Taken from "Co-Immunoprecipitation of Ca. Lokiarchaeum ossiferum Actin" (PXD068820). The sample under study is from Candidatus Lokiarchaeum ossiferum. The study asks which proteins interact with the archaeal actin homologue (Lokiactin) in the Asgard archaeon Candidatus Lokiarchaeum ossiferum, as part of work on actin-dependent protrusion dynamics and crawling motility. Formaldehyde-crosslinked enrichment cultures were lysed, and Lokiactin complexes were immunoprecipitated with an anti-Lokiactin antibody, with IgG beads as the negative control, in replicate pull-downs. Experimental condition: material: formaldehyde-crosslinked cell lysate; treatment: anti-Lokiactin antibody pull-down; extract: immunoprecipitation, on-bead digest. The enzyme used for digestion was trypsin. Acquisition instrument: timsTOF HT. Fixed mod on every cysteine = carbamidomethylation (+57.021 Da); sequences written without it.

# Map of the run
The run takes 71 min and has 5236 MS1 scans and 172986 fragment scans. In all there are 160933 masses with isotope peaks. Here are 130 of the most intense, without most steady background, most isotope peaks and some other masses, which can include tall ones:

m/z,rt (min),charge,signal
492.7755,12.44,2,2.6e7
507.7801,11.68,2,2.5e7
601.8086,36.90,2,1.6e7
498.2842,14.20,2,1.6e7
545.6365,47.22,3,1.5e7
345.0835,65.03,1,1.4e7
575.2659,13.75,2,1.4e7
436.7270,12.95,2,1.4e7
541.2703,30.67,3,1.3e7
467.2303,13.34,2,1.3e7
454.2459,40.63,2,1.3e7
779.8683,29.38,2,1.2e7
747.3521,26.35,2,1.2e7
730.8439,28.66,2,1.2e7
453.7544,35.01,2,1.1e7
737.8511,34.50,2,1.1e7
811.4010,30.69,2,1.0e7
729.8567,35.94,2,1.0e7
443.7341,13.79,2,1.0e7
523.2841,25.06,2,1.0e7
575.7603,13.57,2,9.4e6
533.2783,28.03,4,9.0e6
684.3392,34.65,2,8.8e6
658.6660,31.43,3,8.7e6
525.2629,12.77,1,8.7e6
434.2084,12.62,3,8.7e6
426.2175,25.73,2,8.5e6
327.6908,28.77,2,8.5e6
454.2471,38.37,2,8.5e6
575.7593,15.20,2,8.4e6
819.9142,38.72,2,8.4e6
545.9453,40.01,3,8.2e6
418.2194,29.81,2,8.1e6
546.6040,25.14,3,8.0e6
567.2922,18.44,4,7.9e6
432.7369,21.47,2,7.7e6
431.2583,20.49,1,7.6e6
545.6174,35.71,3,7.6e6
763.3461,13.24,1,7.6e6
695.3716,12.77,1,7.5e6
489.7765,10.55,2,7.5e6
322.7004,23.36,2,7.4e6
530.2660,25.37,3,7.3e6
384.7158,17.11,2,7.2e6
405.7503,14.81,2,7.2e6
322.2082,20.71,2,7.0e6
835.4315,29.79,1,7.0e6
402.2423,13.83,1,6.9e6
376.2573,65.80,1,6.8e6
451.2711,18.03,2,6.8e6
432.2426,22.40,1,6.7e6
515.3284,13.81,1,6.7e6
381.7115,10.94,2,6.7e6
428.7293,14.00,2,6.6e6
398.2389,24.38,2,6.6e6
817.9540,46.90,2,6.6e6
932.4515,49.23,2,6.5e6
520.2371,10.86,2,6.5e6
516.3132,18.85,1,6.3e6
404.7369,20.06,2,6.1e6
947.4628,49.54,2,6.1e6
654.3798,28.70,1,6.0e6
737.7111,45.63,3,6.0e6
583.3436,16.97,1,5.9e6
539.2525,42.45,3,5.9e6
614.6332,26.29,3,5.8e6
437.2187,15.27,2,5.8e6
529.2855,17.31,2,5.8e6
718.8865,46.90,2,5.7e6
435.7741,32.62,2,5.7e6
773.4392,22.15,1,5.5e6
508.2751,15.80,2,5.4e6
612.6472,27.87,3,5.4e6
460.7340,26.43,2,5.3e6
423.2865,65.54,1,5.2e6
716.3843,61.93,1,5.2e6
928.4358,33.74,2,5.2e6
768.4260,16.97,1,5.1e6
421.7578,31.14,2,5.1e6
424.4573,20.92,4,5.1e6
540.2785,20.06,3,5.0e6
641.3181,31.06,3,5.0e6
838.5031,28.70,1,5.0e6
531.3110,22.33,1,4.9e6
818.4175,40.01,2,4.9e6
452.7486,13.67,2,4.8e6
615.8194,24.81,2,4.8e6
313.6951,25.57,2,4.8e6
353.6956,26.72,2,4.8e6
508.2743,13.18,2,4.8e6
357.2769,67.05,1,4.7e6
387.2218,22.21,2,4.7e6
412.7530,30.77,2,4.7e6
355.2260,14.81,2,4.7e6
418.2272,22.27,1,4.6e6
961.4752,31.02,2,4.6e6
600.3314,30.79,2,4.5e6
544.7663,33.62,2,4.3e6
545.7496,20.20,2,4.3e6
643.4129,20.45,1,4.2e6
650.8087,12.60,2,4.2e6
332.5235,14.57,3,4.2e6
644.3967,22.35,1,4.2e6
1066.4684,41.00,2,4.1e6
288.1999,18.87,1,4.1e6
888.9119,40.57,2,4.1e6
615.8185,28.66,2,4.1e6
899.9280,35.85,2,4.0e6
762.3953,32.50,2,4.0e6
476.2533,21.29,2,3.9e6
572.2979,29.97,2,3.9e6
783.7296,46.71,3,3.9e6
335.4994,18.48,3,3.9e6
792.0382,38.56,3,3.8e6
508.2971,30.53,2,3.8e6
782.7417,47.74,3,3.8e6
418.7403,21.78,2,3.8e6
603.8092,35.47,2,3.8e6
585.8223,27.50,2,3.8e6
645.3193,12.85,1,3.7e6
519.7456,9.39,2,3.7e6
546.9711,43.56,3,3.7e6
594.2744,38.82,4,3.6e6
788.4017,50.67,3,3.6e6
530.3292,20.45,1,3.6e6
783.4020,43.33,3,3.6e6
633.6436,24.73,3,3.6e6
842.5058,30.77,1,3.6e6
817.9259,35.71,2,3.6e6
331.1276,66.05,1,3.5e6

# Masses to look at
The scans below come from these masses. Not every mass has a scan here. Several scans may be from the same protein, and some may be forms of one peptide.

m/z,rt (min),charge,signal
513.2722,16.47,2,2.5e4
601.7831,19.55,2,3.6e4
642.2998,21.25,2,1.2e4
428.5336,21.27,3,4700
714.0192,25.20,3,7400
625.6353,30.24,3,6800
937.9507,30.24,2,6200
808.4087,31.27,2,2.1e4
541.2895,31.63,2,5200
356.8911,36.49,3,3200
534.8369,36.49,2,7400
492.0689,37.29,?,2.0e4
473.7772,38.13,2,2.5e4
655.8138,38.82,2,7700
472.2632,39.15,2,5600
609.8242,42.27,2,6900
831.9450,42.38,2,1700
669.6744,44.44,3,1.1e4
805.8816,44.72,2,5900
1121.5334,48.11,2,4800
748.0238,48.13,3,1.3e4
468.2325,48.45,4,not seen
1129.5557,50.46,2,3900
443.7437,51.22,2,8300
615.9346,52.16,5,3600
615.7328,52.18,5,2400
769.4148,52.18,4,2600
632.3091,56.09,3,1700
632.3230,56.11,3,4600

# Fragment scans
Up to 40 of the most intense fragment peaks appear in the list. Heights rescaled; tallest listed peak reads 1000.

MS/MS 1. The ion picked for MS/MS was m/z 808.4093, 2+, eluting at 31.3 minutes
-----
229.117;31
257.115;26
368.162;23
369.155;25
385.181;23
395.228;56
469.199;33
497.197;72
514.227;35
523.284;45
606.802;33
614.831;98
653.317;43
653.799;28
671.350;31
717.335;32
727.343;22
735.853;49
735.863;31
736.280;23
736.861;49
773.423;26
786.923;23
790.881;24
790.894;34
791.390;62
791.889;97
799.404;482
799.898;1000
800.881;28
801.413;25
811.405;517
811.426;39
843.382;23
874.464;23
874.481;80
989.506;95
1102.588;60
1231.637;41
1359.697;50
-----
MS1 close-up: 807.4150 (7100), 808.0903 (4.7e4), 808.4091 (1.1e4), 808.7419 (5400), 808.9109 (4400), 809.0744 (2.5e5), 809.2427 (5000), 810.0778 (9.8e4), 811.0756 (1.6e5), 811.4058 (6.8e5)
Peak assignments:
229.117 internal ID
368.162 b3-NH3
385.181 b3
395.228 y3
497.197 b4-NH3
514.227 b4
523.284 y4
653.317 b11-NH3^2
671.350 y11-H2O^2
735.863 y12-NH3^2
773.423 y6
799.404 prec-H2O^2
799.898 prec-NH3^2
843.382 b7
874.481 y7
989.506 y8
1102.588 y9
1231.637 y10
1359.697 y11
Proposed sequence: QQQEIDTHIQTFK - almost certain, 99%

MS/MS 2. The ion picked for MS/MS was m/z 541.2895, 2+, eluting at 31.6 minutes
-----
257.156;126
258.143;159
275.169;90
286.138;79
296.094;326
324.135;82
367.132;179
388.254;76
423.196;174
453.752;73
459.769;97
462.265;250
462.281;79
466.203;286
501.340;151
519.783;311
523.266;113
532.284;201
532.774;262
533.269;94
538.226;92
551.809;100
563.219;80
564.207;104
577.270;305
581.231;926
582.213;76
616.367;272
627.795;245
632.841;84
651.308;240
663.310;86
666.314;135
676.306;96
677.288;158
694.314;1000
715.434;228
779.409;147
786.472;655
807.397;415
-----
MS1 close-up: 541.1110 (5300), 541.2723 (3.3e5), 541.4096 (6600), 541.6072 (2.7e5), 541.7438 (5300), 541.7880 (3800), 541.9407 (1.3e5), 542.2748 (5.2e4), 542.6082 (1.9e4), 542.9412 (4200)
Peak assignments: no ion series assigned
Proposed sequence: unassigned

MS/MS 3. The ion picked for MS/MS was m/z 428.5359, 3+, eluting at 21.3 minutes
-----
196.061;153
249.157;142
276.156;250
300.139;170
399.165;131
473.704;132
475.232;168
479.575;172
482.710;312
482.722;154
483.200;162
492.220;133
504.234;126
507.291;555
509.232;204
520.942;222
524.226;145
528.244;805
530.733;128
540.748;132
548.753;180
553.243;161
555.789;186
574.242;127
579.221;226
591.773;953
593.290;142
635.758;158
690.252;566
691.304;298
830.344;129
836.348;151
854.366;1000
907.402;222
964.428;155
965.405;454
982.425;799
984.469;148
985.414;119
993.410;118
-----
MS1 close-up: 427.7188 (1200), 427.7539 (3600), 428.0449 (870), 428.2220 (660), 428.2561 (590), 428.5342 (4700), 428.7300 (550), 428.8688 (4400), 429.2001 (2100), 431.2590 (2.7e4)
Peak assignments:
276.156 y2
482.710 y7-H2O^2
483.200 y7-NH3^2
528.244 y4
579.221 internal YYHD
591.773 y9^2
593.290 b5
691.304 y5
854.366 y6
965.405 y7-NH3
982.425 y7
Proposed sequence: TSIQYYHDEK - almost certain, 99%

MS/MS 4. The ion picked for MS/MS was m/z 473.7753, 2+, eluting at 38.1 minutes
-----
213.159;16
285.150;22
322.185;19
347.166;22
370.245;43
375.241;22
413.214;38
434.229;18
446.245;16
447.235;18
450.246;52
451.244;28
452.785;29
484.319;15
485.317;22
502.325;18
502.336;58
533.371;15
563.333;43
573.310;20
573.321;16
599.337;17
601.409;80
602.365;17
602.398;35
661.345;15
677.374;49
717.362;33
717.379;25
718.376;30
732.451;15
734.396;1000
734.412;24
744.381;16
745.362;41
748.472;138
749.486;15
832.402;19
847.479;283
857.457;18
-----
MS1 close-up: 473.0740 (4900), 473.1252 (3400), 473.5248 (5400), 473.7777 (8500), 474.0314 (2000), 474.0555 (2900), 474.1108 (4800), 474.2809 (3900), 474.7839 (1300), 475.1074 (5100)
Peak assignments:
213.159 b2
322.185 y2
413.214 internal GNIQ
450.246 y3
563.333 y4
677.374 y5
717.362 y6-NH3
734.396 y6
847.479 y7
Proposed sequence: VLGNIQFR - almost certain, 99%

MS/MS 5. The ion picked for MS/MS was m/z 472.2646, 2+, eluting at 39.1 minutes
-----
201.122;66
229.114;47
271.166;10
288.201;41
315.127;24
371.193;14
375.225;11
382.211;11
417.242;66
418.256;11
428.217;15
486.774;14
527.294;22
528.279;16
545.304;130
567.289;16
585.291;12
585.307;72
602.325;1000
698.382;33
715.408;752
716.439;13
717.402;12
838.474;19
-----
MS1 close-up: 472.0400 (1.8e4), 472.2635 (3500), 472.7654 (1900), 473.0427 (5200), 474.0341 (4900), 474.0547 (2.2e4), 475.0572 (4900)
Peak assignments:
201.122 a2
229.114 b2
288.201 y2
315.127 internal GQE
371.193 internal QEL
417.242 y3
527.294 y4-H2O
528.279 y4-NH3
545.304 y4
585.307 y5-NH3
602.325 y5
698.382 y6-NH3
715.408 y6
Proposed sequence: DLLGQELR - almost certain, 99%

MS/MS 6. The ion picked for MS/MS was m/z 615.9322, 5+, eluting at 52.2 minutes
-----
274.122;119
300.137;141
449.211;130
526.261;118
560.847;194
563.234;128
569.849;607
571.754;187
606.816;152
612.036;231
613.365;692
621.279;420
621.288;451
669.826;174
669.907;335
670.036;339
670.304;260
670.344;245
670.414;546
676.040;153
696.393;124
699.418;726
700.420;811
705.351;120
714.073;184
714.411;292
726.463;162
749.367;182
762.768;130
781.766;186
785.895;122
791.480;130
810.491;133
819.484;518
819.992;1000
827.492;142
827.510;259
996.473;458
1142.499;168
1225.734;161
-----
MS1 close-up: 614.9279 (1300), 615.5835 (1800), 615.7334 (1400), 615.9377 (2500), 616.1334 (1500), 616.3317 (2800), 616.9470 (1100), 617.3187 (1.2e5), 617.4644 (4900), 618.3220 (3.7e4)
Peak assignments:
560.847 y10-H2O^2
569.849 y10^2
612.036 y17^3
613.365 y11^2
621.288 b10^2
669.907 y12^2
699.418 y6
700.420 y6 M+1
726.463 y13^2
810.491 y7-NH3
819.484 y15^2
819.992 y15^2 M+1
827.510 y7
996.473 b8
1225.734 y11
Proposed sequence: VYLRDEYGMNPVGEILSPTLKPELGRK with an M+1 precursor - about even, 60% or VYLRDEYGMN(deam)PVGEILSPTLKPELGRK - less likely, 25%

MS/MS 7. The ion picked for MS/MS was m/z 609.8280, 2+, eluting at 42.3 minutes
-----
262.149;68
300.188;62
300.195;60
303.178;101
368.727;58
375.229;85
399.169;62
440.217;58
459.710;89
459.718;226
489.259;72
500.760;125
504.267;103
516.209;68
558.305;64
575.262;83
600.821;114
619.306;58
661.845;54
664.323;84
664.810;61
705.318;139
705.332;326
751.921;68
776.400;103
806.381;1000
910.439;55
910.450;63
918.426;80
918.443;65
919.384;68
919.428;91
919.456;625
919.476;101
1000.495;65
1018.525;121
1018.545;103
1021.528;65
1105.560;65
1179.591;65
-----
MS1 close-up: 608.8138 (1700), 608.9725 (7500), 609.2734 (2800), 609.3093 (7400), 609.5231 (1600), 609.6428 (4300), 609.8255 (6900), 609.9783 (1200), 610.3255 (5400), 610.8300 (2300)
Peak assignments:
300.195 b3
303.178 y2
489.259 y3
500.760 y8-H2O^2
600.821 prec-H2O^2
705.332 y5
806.381 y6
919.456 y7
1018.525 y8
1105.560 y9
Proposed sequence: LSVLTSEWQR - more likely than not, 75%

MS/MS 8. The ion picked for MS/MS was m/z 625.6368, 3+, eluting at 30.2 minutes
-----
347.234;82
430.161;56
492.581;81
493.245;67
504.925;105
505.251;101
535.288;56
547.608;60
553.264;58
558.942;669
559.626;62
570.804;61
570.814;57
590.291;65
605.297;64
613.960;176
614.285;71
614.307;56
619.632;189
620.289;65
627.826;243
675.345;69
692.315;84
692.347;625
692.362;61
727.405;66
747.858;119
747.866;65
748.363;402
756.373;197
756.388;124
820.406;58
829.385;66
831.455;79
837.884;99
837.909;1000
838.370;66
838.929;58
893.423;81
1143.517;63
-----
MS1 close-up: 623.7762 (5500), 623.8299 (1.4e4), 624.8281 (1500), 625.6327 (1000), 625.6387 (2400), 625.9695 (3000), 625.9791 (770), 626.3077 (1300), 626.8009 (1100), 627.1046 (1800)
Peak assignments:
347.234 y3
535.288 y9^2
558.942 y14^3
570.804 y10^2
619.632 prec-H2O^3
627.826 y11^2
692.347 y12^2
747.866 y13-NH3^2
756.373 y13^2
831.455 y7
837.909 y14^2
893.423 y15-H2O^2
Proposed sequence: AEYQENATHLQQDLSK - almost certain, 99%

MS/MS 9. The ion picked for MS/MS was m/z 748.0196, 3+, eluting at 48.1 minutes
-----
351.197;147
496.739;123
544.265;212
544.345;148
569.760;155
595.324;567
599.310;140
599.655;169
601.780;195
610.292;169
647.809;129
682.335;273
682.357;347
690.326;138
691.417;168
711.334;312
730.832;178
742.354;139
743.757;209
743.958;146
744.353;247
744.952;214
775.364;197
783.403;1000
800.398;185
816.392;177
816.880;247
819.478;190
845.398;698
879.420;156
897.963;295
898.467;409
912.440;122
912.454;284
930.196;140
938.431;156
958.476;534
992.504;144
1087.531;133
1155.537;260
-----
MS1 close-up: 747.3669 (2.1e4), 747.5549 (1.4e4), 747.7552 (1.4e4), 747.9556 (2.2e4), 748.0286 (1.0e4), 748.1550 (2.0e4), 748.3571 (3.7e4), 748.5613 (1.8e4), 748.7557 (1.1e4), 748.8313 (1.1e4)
Peak assignments:
351.197 y3
544.265 b10^2
569.760 y10-NH3^2
595.324 y5
601.780 b11^2
682.335 b7
682.357 y6
690.326 y12-H2O^2
742.354 prec-NH3^3
783.403 y7
816.392 y14^2
845.398 b8
912.440 y8
958.476 b9
1087.531 b10
1155.537 y10
Proposed sequence: AGMTHIAYIEDQETSPFFGK - almost certain, 99%

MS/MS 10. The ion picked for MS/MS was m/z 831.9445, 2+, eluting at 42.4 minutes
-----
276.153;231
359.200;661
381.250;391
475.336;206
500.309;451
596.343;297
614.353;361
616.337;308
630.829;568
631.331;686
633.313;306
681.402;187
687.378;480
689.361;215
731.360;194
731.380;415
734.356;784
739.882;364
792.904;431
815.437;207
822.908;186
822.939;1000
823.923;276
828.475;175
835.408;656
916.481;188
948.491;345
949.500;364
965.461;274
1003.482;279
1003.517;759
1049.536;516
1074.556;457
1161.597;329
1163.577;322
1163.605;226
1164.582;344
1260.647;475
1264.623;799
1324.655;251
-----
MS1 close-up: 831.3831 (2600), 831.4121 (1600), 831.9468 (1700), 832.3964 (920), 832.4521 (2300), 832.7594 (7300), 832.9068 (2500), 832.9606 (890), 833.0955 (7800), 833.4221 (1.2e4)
Peak assignments:
276.153 y2
381.250 b4-H2O
500.309 b5
596.343 b6-H2O
614.353 b6
633.313 y5
689.361 y12^2
731.360 y13-NH3^2
734.356 y6
739.882 y13^2
822.939 prec-H2O^2
828.475 b8
835.408 y7
948.491 y8
949.500 y8 M+1
1049.536 y9
1163.577 y10
1164.582 y10 M+1
1264.623 y11
Proposed sequence: IATLTNTLTTDEIEK - almost certain, 99%

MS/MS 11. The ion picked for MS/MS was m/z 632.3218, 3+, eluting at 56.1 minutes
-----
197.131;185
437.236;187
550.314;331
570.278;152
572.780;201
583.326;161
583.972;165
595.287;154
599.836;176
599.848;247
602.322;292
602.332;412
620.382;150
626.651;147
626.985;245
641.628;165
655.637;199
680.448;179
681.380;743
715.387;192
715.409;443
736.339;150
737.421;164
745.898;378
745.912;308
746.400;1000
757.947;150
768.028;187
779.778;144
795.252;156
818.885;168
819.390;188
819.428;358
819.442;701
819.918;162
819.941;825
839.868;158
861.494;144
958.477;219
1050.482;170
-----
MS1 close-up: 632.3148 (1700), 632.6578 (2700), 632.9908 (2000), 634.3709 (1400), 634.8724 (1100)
Peak assignments:
550.314 y9^2
599.848 y10^2
602.322 y5
626.651 prec-NH3^3
626.985 prec-NH3^3 M+1
681.380 y11^2
715.409 y6
745.898 y12^2
819.442 y13^2
819.941 y13^2 M+1
Proposed sequence: EQFEYVRDLLGQELR - almost certain, 99%

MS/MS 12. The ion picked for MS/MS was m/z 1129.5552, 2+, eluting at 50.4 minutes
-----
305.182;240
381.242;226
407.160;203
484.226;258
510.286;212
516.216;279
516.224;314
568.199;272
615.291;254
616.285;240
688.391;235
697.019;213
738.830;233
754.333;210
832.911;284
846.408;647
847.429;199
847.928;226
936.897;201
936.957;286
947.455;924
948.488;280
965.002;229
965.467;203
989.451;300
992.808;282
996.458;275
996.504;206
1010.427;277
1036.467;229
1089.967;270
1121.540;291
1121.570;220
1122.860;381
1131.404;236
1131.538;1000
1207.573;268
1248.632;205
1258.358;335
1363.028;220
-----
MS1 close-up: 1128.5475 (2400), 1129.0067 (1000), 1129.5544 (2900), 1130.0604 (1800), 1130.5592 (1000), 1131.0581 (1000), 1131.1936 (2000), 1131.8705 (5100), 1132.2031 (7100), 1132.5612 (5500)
Peak assignments:
305.182 y3
516.224 b5
615.291 b6
688.391 y6
Proposed sequence: NAAMQVEPLGNSATWHVFGTK - about even, 60%

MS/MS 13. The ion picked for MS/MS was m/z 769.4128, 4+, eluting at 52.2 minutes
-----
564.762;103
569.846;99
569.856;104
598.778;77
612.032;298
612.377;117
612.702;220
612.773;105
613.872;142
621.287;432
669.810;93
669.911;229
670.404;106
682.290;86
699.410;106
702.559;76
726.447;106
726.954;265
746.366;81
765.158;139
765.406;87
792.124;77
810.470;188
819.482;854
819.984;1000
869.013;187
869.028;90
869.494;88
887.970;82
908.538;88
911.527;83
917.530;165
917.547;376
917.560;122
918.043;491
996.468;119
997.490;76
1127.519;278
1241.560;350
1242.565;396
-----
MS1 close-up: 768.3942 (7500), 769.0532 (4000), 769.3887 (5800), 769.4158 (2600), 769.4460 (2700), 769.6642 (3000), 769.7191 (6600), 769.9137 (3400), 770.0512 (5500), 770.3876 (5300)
Peak assignments:
569.846 y10^2
612.032 y17^3
612.773 b10-NH3^2
621.287 b10^2
669.810 b11^2
669.911 y12^2
699.410 y6
726.447 y13^2
765.158 prec-NH3^4
765.406 prec-NH3^4 M+1
810.470 y7-NH3
819.482 y15^2
819.984 y15^2 M+1
869.013 y16^2
908.538 y17-H2O^2
917.547 y17^2
918.043 y17^2 M+1
996.468 b8
1127.519 b9
1241.560 b10
1242.565 b10 M+1
Proposed sequence: VYLRDEYGMNPVGEILSPTLKPELGRK - highly likely, 90%

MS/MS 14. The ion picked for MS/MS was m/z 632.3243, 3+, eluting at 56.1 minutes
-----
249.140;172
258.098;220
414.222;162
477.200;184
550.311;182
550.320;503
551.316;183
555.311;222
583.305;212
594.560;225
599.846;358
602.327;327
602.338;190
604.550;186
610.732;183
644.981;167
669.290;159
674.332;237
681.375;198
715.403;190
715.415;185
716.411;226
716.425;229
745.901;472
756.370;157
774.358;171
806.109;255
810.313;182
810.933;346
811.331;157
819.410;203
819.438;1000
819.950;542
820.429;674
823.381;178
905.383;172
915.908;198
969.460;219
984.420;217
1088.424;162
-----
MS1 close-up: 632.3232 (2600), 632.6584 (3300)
Same precursor as scan 11 and at about the same time. Shared peaks include that scan's y5, y6, y9^2, y10^2, y11^2, y12^2 and y13^2.
Peak assignments:
550.311 y9^2
599.846 y10^2
602.327 y5
681.375 y11^2
715.415 y6
745.901 y12^2
810.933 y13-NH3^2
819.438 y13^2
Proposed sequence: EQFEYVRDLLGQELR - almost certain, 99%

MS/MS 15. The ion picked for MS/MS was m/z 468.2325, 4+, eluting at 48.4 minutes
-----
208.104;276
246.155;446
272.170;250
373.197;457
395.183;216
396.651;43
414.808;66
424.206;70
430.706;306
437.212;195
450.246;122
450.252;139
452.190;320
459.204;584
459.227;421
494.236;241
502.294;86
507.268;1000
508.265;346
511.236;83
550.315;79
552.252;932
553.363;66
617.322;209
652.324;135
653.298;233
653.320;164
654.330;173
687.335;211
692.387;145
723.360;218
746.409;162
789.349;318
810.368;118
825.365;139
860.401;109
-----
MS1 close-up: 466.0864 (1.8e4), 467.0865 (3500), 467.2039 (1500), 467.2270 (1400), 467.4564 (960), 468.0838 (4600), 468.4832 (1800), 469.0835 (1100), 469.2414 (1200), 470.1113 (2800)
Peak assignments:
246.155 y2
395.183 internal WAH
430.706 b8^2
450.246 y4
459.227 b9^2
507.268 y5
552.252 b11^2
652.324 b6
654.330 y6
723.360 b7
860.401 b8
Proposed sequence: GWAHSIAHGADLFGGFAR - almost certain, 99%

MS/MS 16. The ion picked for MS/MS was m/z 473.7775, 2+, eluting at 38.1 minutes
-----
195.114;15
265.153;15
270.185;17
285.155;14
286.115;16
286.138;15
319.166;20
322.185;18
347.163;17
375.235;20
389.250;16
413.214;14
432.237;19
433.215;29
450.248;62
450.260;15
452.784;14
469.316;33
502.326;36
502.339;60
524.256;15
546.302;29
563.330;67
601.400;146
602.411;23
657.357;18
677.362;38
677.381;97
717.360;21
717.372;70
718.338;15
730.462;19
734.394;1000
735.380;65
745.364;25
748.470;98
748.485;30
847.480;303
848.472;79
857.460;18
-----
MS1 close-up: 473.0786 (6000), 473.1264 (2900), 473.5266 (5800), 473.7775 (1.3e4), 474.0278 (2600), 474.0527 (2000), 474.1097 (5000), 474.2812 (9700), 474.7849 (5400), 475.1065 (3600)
The same precursor as scan 4 and at about the same time. Recurring here: that scan's y2, y3, y4, y5, y6 and y7.
Peak assignments:
270.185 b3
285.155 internal LGN
322.185 y2
413.214 internal GNIQ
432.237 y3-H2O
433.215 y3-NH3
450.248 y3
546.302 y4-NH3
563.330 y4
677.381 y5
717.372 y6-NH3
734.394 y6
847.480 y7
Proposed sequence: VLGNIQFR - almost certain, 99%

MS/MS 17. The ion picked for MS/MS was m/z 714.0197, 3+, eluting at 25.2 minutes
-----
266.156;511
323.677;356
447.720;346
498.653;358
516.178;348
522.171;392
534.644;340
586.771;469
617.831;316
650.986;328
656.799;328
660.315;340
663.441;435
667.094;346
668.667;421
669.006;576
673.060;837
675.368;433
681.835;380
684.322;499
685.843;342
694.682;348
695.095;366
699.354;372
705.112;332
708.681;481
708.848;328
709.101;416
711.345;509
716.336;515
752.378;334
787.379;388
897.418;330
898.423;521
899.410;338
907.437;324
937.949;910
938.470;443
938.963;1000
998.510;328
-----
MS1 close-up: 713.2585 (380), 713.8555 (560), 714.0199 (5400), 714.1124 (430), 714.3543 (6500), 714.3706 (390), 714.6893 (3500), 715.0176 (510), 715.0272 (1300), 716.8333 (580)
Peak assignments:
266.156 b2
586.771 b10^2
897.418 b15^2
937.949 y16^2
Proposed sequence: HKAEYQENATHLQQDLSK - about even, 60%

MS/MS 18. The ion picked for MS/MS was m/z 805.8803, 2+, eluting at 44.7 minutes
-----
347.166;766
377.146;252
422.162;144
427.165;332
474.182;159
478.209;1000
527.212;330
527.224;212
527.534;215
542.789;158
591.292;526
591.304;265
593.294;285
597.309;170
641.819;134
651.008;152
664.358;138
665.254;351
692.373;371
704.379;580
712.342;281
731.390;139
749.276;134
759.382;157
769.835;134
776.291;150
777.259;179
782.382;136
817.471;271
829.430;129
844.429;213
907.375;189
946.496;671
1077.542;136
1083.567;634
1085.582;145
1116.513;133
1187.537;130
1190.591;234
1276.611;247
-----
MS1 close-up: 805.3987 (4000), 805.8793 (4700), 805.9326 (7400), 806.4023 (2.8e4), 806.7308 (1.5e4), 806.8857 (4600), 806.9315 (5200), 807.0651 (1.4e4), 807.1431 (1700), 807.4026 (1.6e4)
Peak assignments:
347.166 y3
422.162 b4
478.209 y4
591.292 y5
665.254 b6
704.379 y6
776.291 b7-H2O
777.259 b7-NH3
817.471 y7
907.375 b8
946.496 y8
1116.513 b10-NH3
1276.611 y11
Proposed sequence: GNYSNEELLIMGDR - almost certain, 99%

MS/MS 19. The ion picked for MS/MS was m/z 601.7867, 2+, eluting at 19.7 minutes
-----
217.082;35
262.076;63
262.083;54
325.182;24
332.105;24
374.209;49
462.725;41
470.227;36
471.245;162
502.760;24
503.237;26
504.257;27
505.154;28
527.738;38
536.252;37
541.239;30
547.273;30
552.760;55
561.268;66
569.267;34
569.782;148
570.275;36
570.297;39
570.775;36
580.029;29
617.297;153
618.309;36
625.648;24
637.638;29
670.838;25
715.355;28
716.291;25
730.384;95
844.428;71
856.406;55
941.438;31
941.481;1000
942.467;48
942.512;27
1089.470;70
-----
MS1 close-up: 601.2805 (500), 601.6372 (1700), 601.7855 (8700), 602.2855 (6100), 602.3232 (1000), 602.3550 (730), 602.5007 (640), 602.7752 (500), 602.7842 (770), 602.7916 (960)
Peak assignments:
1089.470 y10
Proposed sequence: ISEDGDEVNPK - about even, 60%

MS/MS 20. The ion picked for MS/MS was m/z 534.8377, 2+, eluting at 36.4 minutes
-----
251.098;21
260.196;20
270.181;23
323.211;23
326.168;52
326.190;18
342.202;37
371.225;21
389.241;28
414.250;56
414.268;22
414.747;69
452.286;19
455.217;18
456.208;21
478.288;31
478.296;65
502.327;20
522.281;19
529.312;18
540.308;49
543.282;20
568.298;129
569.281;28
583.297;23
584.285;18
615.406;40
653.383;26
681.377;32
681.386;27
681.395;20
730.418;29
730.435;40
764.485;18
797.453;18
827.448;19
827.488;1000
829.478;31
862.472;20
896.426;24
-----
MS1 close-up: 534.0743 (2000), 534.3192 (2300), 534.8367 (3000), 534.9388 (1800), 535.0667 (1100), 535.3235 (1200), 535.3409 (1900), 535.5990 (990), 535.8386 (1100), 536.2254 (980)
Peak assignments:
260.196 y2
342.202 internal DII
371.225 y3-H2O
389.241 y3
414.250 y7^2
478.296 y8^2
502.327 y4
568.298 internal PDIIE
615.406 y5
681.386 internal PDIIEI
730.435 y6
827.488 y7
Proposed sequence: IKPDIIEIK - almost certain, 99%

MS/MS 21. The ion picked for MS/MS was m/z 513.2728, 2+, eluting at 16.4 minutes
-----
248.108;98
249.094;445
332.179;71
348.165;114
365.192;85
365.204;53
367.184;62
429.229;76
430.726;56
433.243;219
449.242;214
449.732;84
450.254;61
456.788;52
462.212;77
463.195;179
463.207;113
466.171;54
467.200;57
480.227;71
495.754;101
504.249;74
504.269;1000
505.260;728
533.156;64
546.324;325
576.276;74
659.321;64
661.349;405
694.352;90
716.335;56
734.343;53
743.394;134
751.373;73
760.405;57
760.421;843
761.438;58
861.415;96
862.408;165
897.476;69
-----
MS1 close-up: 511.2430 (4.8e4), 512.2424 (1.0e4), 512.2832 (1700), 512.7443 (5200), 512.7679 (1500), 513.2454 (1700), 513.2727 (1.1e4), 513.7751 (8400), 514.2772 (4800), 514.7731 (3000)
Peak assignments:
249.094 b2-NH3
348.165 b3-NH3
365.192 b3
367.184 b7-H2O^2
433.243 y4
449.242 y8^2
462.212 b4-H2O
463.195 b4-NH3
480.227 b4
504.269 prec-H2O^2
546.324 y5
576.276 b5-NH3
661.349 y6
694.352 b6
734.343 b7-NH3
743.394 y7-NH3
751.373 b7
760.421 y7
861.415 b8-H2O
862.408 b8-NH3
897.476 y8
Proposed sequence: QHVDLTGQK - almost certain, 99%

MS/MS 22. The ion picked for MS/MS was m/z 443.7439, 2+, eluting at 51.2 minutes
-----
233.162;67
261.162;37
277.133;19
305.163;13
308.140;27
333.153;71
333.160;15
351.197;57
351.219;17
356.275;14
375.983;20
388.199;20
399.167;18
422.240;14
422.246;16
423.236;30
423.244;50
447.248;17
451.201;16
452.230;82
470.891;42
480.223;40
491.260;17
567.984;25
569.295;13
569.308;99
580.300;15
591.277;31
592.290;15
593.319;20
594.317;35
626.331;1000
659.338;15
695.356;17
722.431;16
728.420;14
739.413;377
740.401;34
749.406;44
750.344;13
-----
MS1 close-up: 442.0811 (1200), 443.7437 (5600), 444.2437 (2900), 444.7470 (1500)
Peak assignments:
233.162 a2
261.162 b2
333.153 internal GFAG
422.240 y4
569.308 y5
626.331 y6
739.413 y7
Proposed sequence: FLGFAGFK - almost certain, 99%

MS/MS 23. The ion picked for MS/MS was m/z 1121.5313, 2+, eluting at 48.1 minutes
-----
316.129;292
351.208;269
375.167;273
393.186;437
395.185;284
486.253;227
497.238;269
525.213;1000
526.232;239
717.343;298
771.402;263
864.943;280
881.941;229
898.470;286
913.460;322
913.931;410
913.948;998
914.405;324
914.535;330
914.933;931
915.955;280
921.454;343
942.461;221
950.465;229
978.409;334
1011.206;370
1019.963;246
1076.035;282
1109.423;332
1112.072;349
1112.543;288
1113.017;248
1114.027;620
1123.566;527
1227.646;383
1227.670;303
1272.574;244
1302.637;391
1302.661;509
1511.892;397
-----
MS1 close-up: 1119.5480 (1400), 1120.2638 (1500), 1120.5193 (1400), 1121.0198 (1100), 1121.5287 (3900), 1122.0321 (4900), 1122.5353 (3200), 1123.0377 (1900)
Peak assignments:
351.208 y3
1019.963 b18^2
1112.543 prec-H2O^2
1113.017 prec-NH3^2
Proposed sequence: AGMTHIAYIEDQETSPFFGK - about even, 60%

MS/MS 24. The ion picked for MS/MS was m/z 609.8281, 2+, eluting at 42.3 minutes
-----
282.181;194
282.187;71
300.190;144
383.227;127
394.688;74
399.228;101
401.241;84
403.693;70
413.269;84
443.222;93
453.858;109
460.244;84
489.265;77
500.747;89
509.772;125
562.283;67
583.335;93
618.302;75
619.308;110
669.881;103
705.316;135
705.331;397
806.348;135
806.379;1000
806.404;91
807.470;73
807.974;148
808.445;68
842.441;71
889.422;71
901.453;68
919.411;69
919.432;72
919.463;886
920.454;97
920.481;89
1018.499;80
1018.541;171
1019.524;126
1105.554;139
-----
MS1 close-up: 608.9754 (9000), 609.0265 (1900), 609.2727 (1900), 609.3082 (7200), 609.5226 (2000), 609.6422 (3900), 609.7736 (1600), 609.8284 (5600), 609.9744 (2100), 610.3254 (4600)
Peak assignments:
282.181 b3-H2O
300.190 b3
394.688 y6-H2O^2
401.241 internal SVLT
403.693 y6^2
413.269 b4
460.244 y7^2
489.265 y3
509.772 y8^2
583.335 b6-H2O
618.302 y4
705.331 y5
806.379 y6
901.453 y7-H2O
919.463 y7
1018.541 y8
1105.554 y9
Proposed sequence: LSVLTSEWQR - more likely than not, 75%

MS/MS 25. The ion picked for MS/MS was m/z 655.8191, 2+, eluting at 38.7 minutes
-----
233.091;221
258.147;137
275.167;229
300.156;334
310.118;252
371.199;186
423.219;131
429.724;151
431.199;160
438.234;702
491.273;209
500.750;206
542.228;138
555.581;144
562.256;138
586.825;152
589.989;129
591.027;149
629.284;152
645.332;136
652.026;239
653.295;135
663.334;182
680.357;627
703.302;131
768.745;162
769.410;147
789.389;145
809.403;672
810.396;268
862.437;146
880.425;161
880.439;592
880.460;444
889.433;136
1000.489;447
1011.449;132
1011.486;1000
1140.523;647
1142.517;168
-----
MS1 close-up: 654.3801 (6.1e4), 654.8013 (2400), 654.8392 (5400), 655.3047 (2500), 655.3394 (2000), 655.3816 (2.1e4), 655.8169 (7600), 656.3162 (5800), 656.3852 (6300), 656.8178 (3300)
Peak assignments:
258.147 y2-NH3
300.156 b3
431.199 b4
438.234 y3
562.256 y9-NH3^2
663.334 y5-NH3
680.357 y5
809.403 y6
862.437 y7-H2O
880.439 y7
1011.486 y8
1140.523 y9
Proposed sequence: GIEMAEEIYQK - almost certain, 99%

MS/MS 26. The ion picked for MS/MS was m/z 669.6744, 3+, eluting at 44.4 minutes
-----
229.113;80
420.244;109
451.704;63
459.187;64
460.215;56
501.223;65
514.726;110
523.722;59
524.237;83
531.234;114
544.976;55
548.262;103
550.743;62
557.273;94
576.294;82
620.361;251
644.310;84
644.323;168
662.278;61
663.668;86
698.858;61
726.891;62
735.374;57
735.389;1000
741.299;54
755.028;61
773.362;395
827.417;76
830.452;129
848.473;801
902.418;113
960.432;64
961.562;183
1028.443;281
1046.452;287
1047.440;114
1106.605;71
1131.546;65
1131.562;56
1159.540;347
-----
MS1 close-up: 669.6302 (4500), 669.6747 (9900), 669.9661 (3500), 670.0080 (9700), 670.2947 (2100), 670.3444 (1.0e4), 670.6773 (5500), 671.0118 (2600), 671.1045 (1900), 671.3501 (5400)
Peak assignments:
420.244 y4
451.704 b7^2
514.726 b9-H2O^2
531.234 b4
620.361 y6
644.323 b5
663.668 prec-H2O^3
735.389 y7
773.362 b6
830.452 y8-H2O
848.473 y8
902.418 b7
961.562 y9
1028.443 b9-H2O
1046.452 b9
1131.546 a10
1159.540 b10
Proposed sequence: VRDCIEEGSLIDSISVSK - almost certain, 99%

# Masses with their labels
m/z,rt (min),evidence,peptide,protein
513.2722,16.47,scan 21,QHVDLTGQK,Transcription regulator TrmB N-terminal domain-containing protein (A0ABY6HQY6)
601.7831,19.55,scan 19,ISEDGDEVNPK (uncertain),"50S ribosomal protein L3 (A0ABY6HSF2), if the peptide is right"
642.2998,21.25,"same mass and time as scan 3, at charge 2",TSIQYYHDEK,DUF2785 domain-containing protein (A0ABY6HSV3)
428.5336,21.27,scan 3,TSIQYYHDEK,DUF2785 domain-containing protein (A0ABY6HSV3)
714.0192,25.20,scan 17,HKAEYQENATHLQQDLSK (uncertain),"Transcription regulator TrmB N-terminal domain-containing protein (A0ABY6HQY6), if the peptide is right"
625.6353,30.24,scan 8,AEYQENATHLQQDLSK,Transcription regulator TrmB N-terminal domain-containing protein (A0ABY6HQY6)
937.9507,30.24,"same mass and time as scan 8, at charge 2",AEYQENATHLQQDLSK,Transcription regulator TrmB N-terminal domain-containing protein (A0ABY6HQY6)
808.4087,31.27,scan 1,QQQEIDTHIQTFK,Transcription regulator TrmB N-terminal domain-containing protein (A0ABY6HQY6)
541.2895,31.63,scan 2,unknown,-
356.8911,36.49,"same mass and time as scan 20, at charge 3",IKPDIIEIK,50S ribosomal protein L3 (A0ABY6HSF2)
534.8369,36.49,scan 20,IKPDIIEIK,50S ribosomal protein L3 (A0ABY6HSF2)
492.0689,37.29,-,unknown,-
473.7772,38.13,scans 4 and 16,VLGNIQFR,Transcription regulator TrmB N-terminal domain-containing protein (A0ABY6HQY6)
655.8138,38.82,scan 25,GIEMAEEIYQK,Uncharacterized protein (A0ABY6HW77)
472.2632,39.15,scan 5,DLLGQELR,50S ribosomal protein L3 (A0ABY6HSF2)
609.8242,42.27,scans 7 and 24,LSVLTSEWQR (uncertain),-
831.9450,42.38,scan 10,IATLTNTLTTDEIEK,glutamine--fructose-6-phosphate transaminase (isomerizing) (A0ABY6HSU1)
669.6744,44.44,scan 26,VRDCIEEGSLIDSISVSK,50S ribosomal protein L3 (A0ABY6HSF2)
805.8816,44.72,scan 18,GNYSNEELLIMGDR,DUF2785 domain-containing protein (A0ABY6HSV3)
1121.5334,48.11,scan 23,AGMTHIAYIEDQETSPFFGK (uncertain),"50S ribosomal protein L3 (A0ABY6HSF2), if the peptide is right"
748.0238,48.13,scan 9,AGMTHIAYIEDQETSPFFGK,50S ribosomal protein L3 (A0ABY6HSF2)
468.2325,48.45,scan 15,GWAHSIAHGADLFGGFAR,DUF2785 domain-containing protein (A0ABY6HSV3)
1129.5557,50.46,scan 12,NAAMQVEPLGNSATWHVFGTK (uncertain),"Transcription regulator TrmB N-terminal domain-containing protein (A0ABY6HQY6), if the peptide is right"
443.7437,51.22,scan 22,FLGFAGFK,50S ribosomal protein L3 (A0ABY6HSF2)
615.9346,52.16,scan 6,VYLRDEYGMNPVGEILSPTLKPELGRK with an M+1 precursor (uncertain),50S ribosomal protein L3 (A0ABY6HSF2)
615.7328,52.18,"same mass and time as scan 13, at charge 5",VYLRDEYGMNPVGEILSPTLKPELGRK,50S ribosomal protein L3 (A0ABY6HSF2)
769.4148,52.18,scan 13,VYLRDEYGMNPVGEILSPTLKPELGRK,50S ribosomal protein L3 (A0ABY6HSF2)
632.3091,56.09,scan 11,EQFEYVRDLLGQELR,50S ribosomal protein L3 (A0ABY6HSF2)
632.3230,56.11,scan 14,EQFEYVRDLLGQELR,50S ribosomal protein L3 (A0ABY6HSF2)

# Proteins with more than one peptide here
- Scans 1, 4, 8, 16 and 21: 4 peptides of Transcription regulator TrmB N-terminal domain-containing protein (NEF87_001274, A0ABY6HQY6). These scans cover residues 789-801, 811-819, 842-857 and 984-991 of its 1050 residues. Scans 12 and 17 may belong here too.
- Scans 3, 15 and 18: 3 peptides of DUF2785 domain-containing protein (NEF87_001916, A0ABY6HSV3). These scans cover residues 55-68, 128-137 and 147-164 of its 307 residues.
- Scans 5, 6, 9, 11, 13, 14, 20, 22 and 26: 7 peptides of 50S ribosomal protein L3 (NEF87_002719, A0ABY6HSF2). These scans cover residues 53-80, 101-127, 171-179 and 187-219 of its 350 residues. Scans 19 and 23 may belong here too.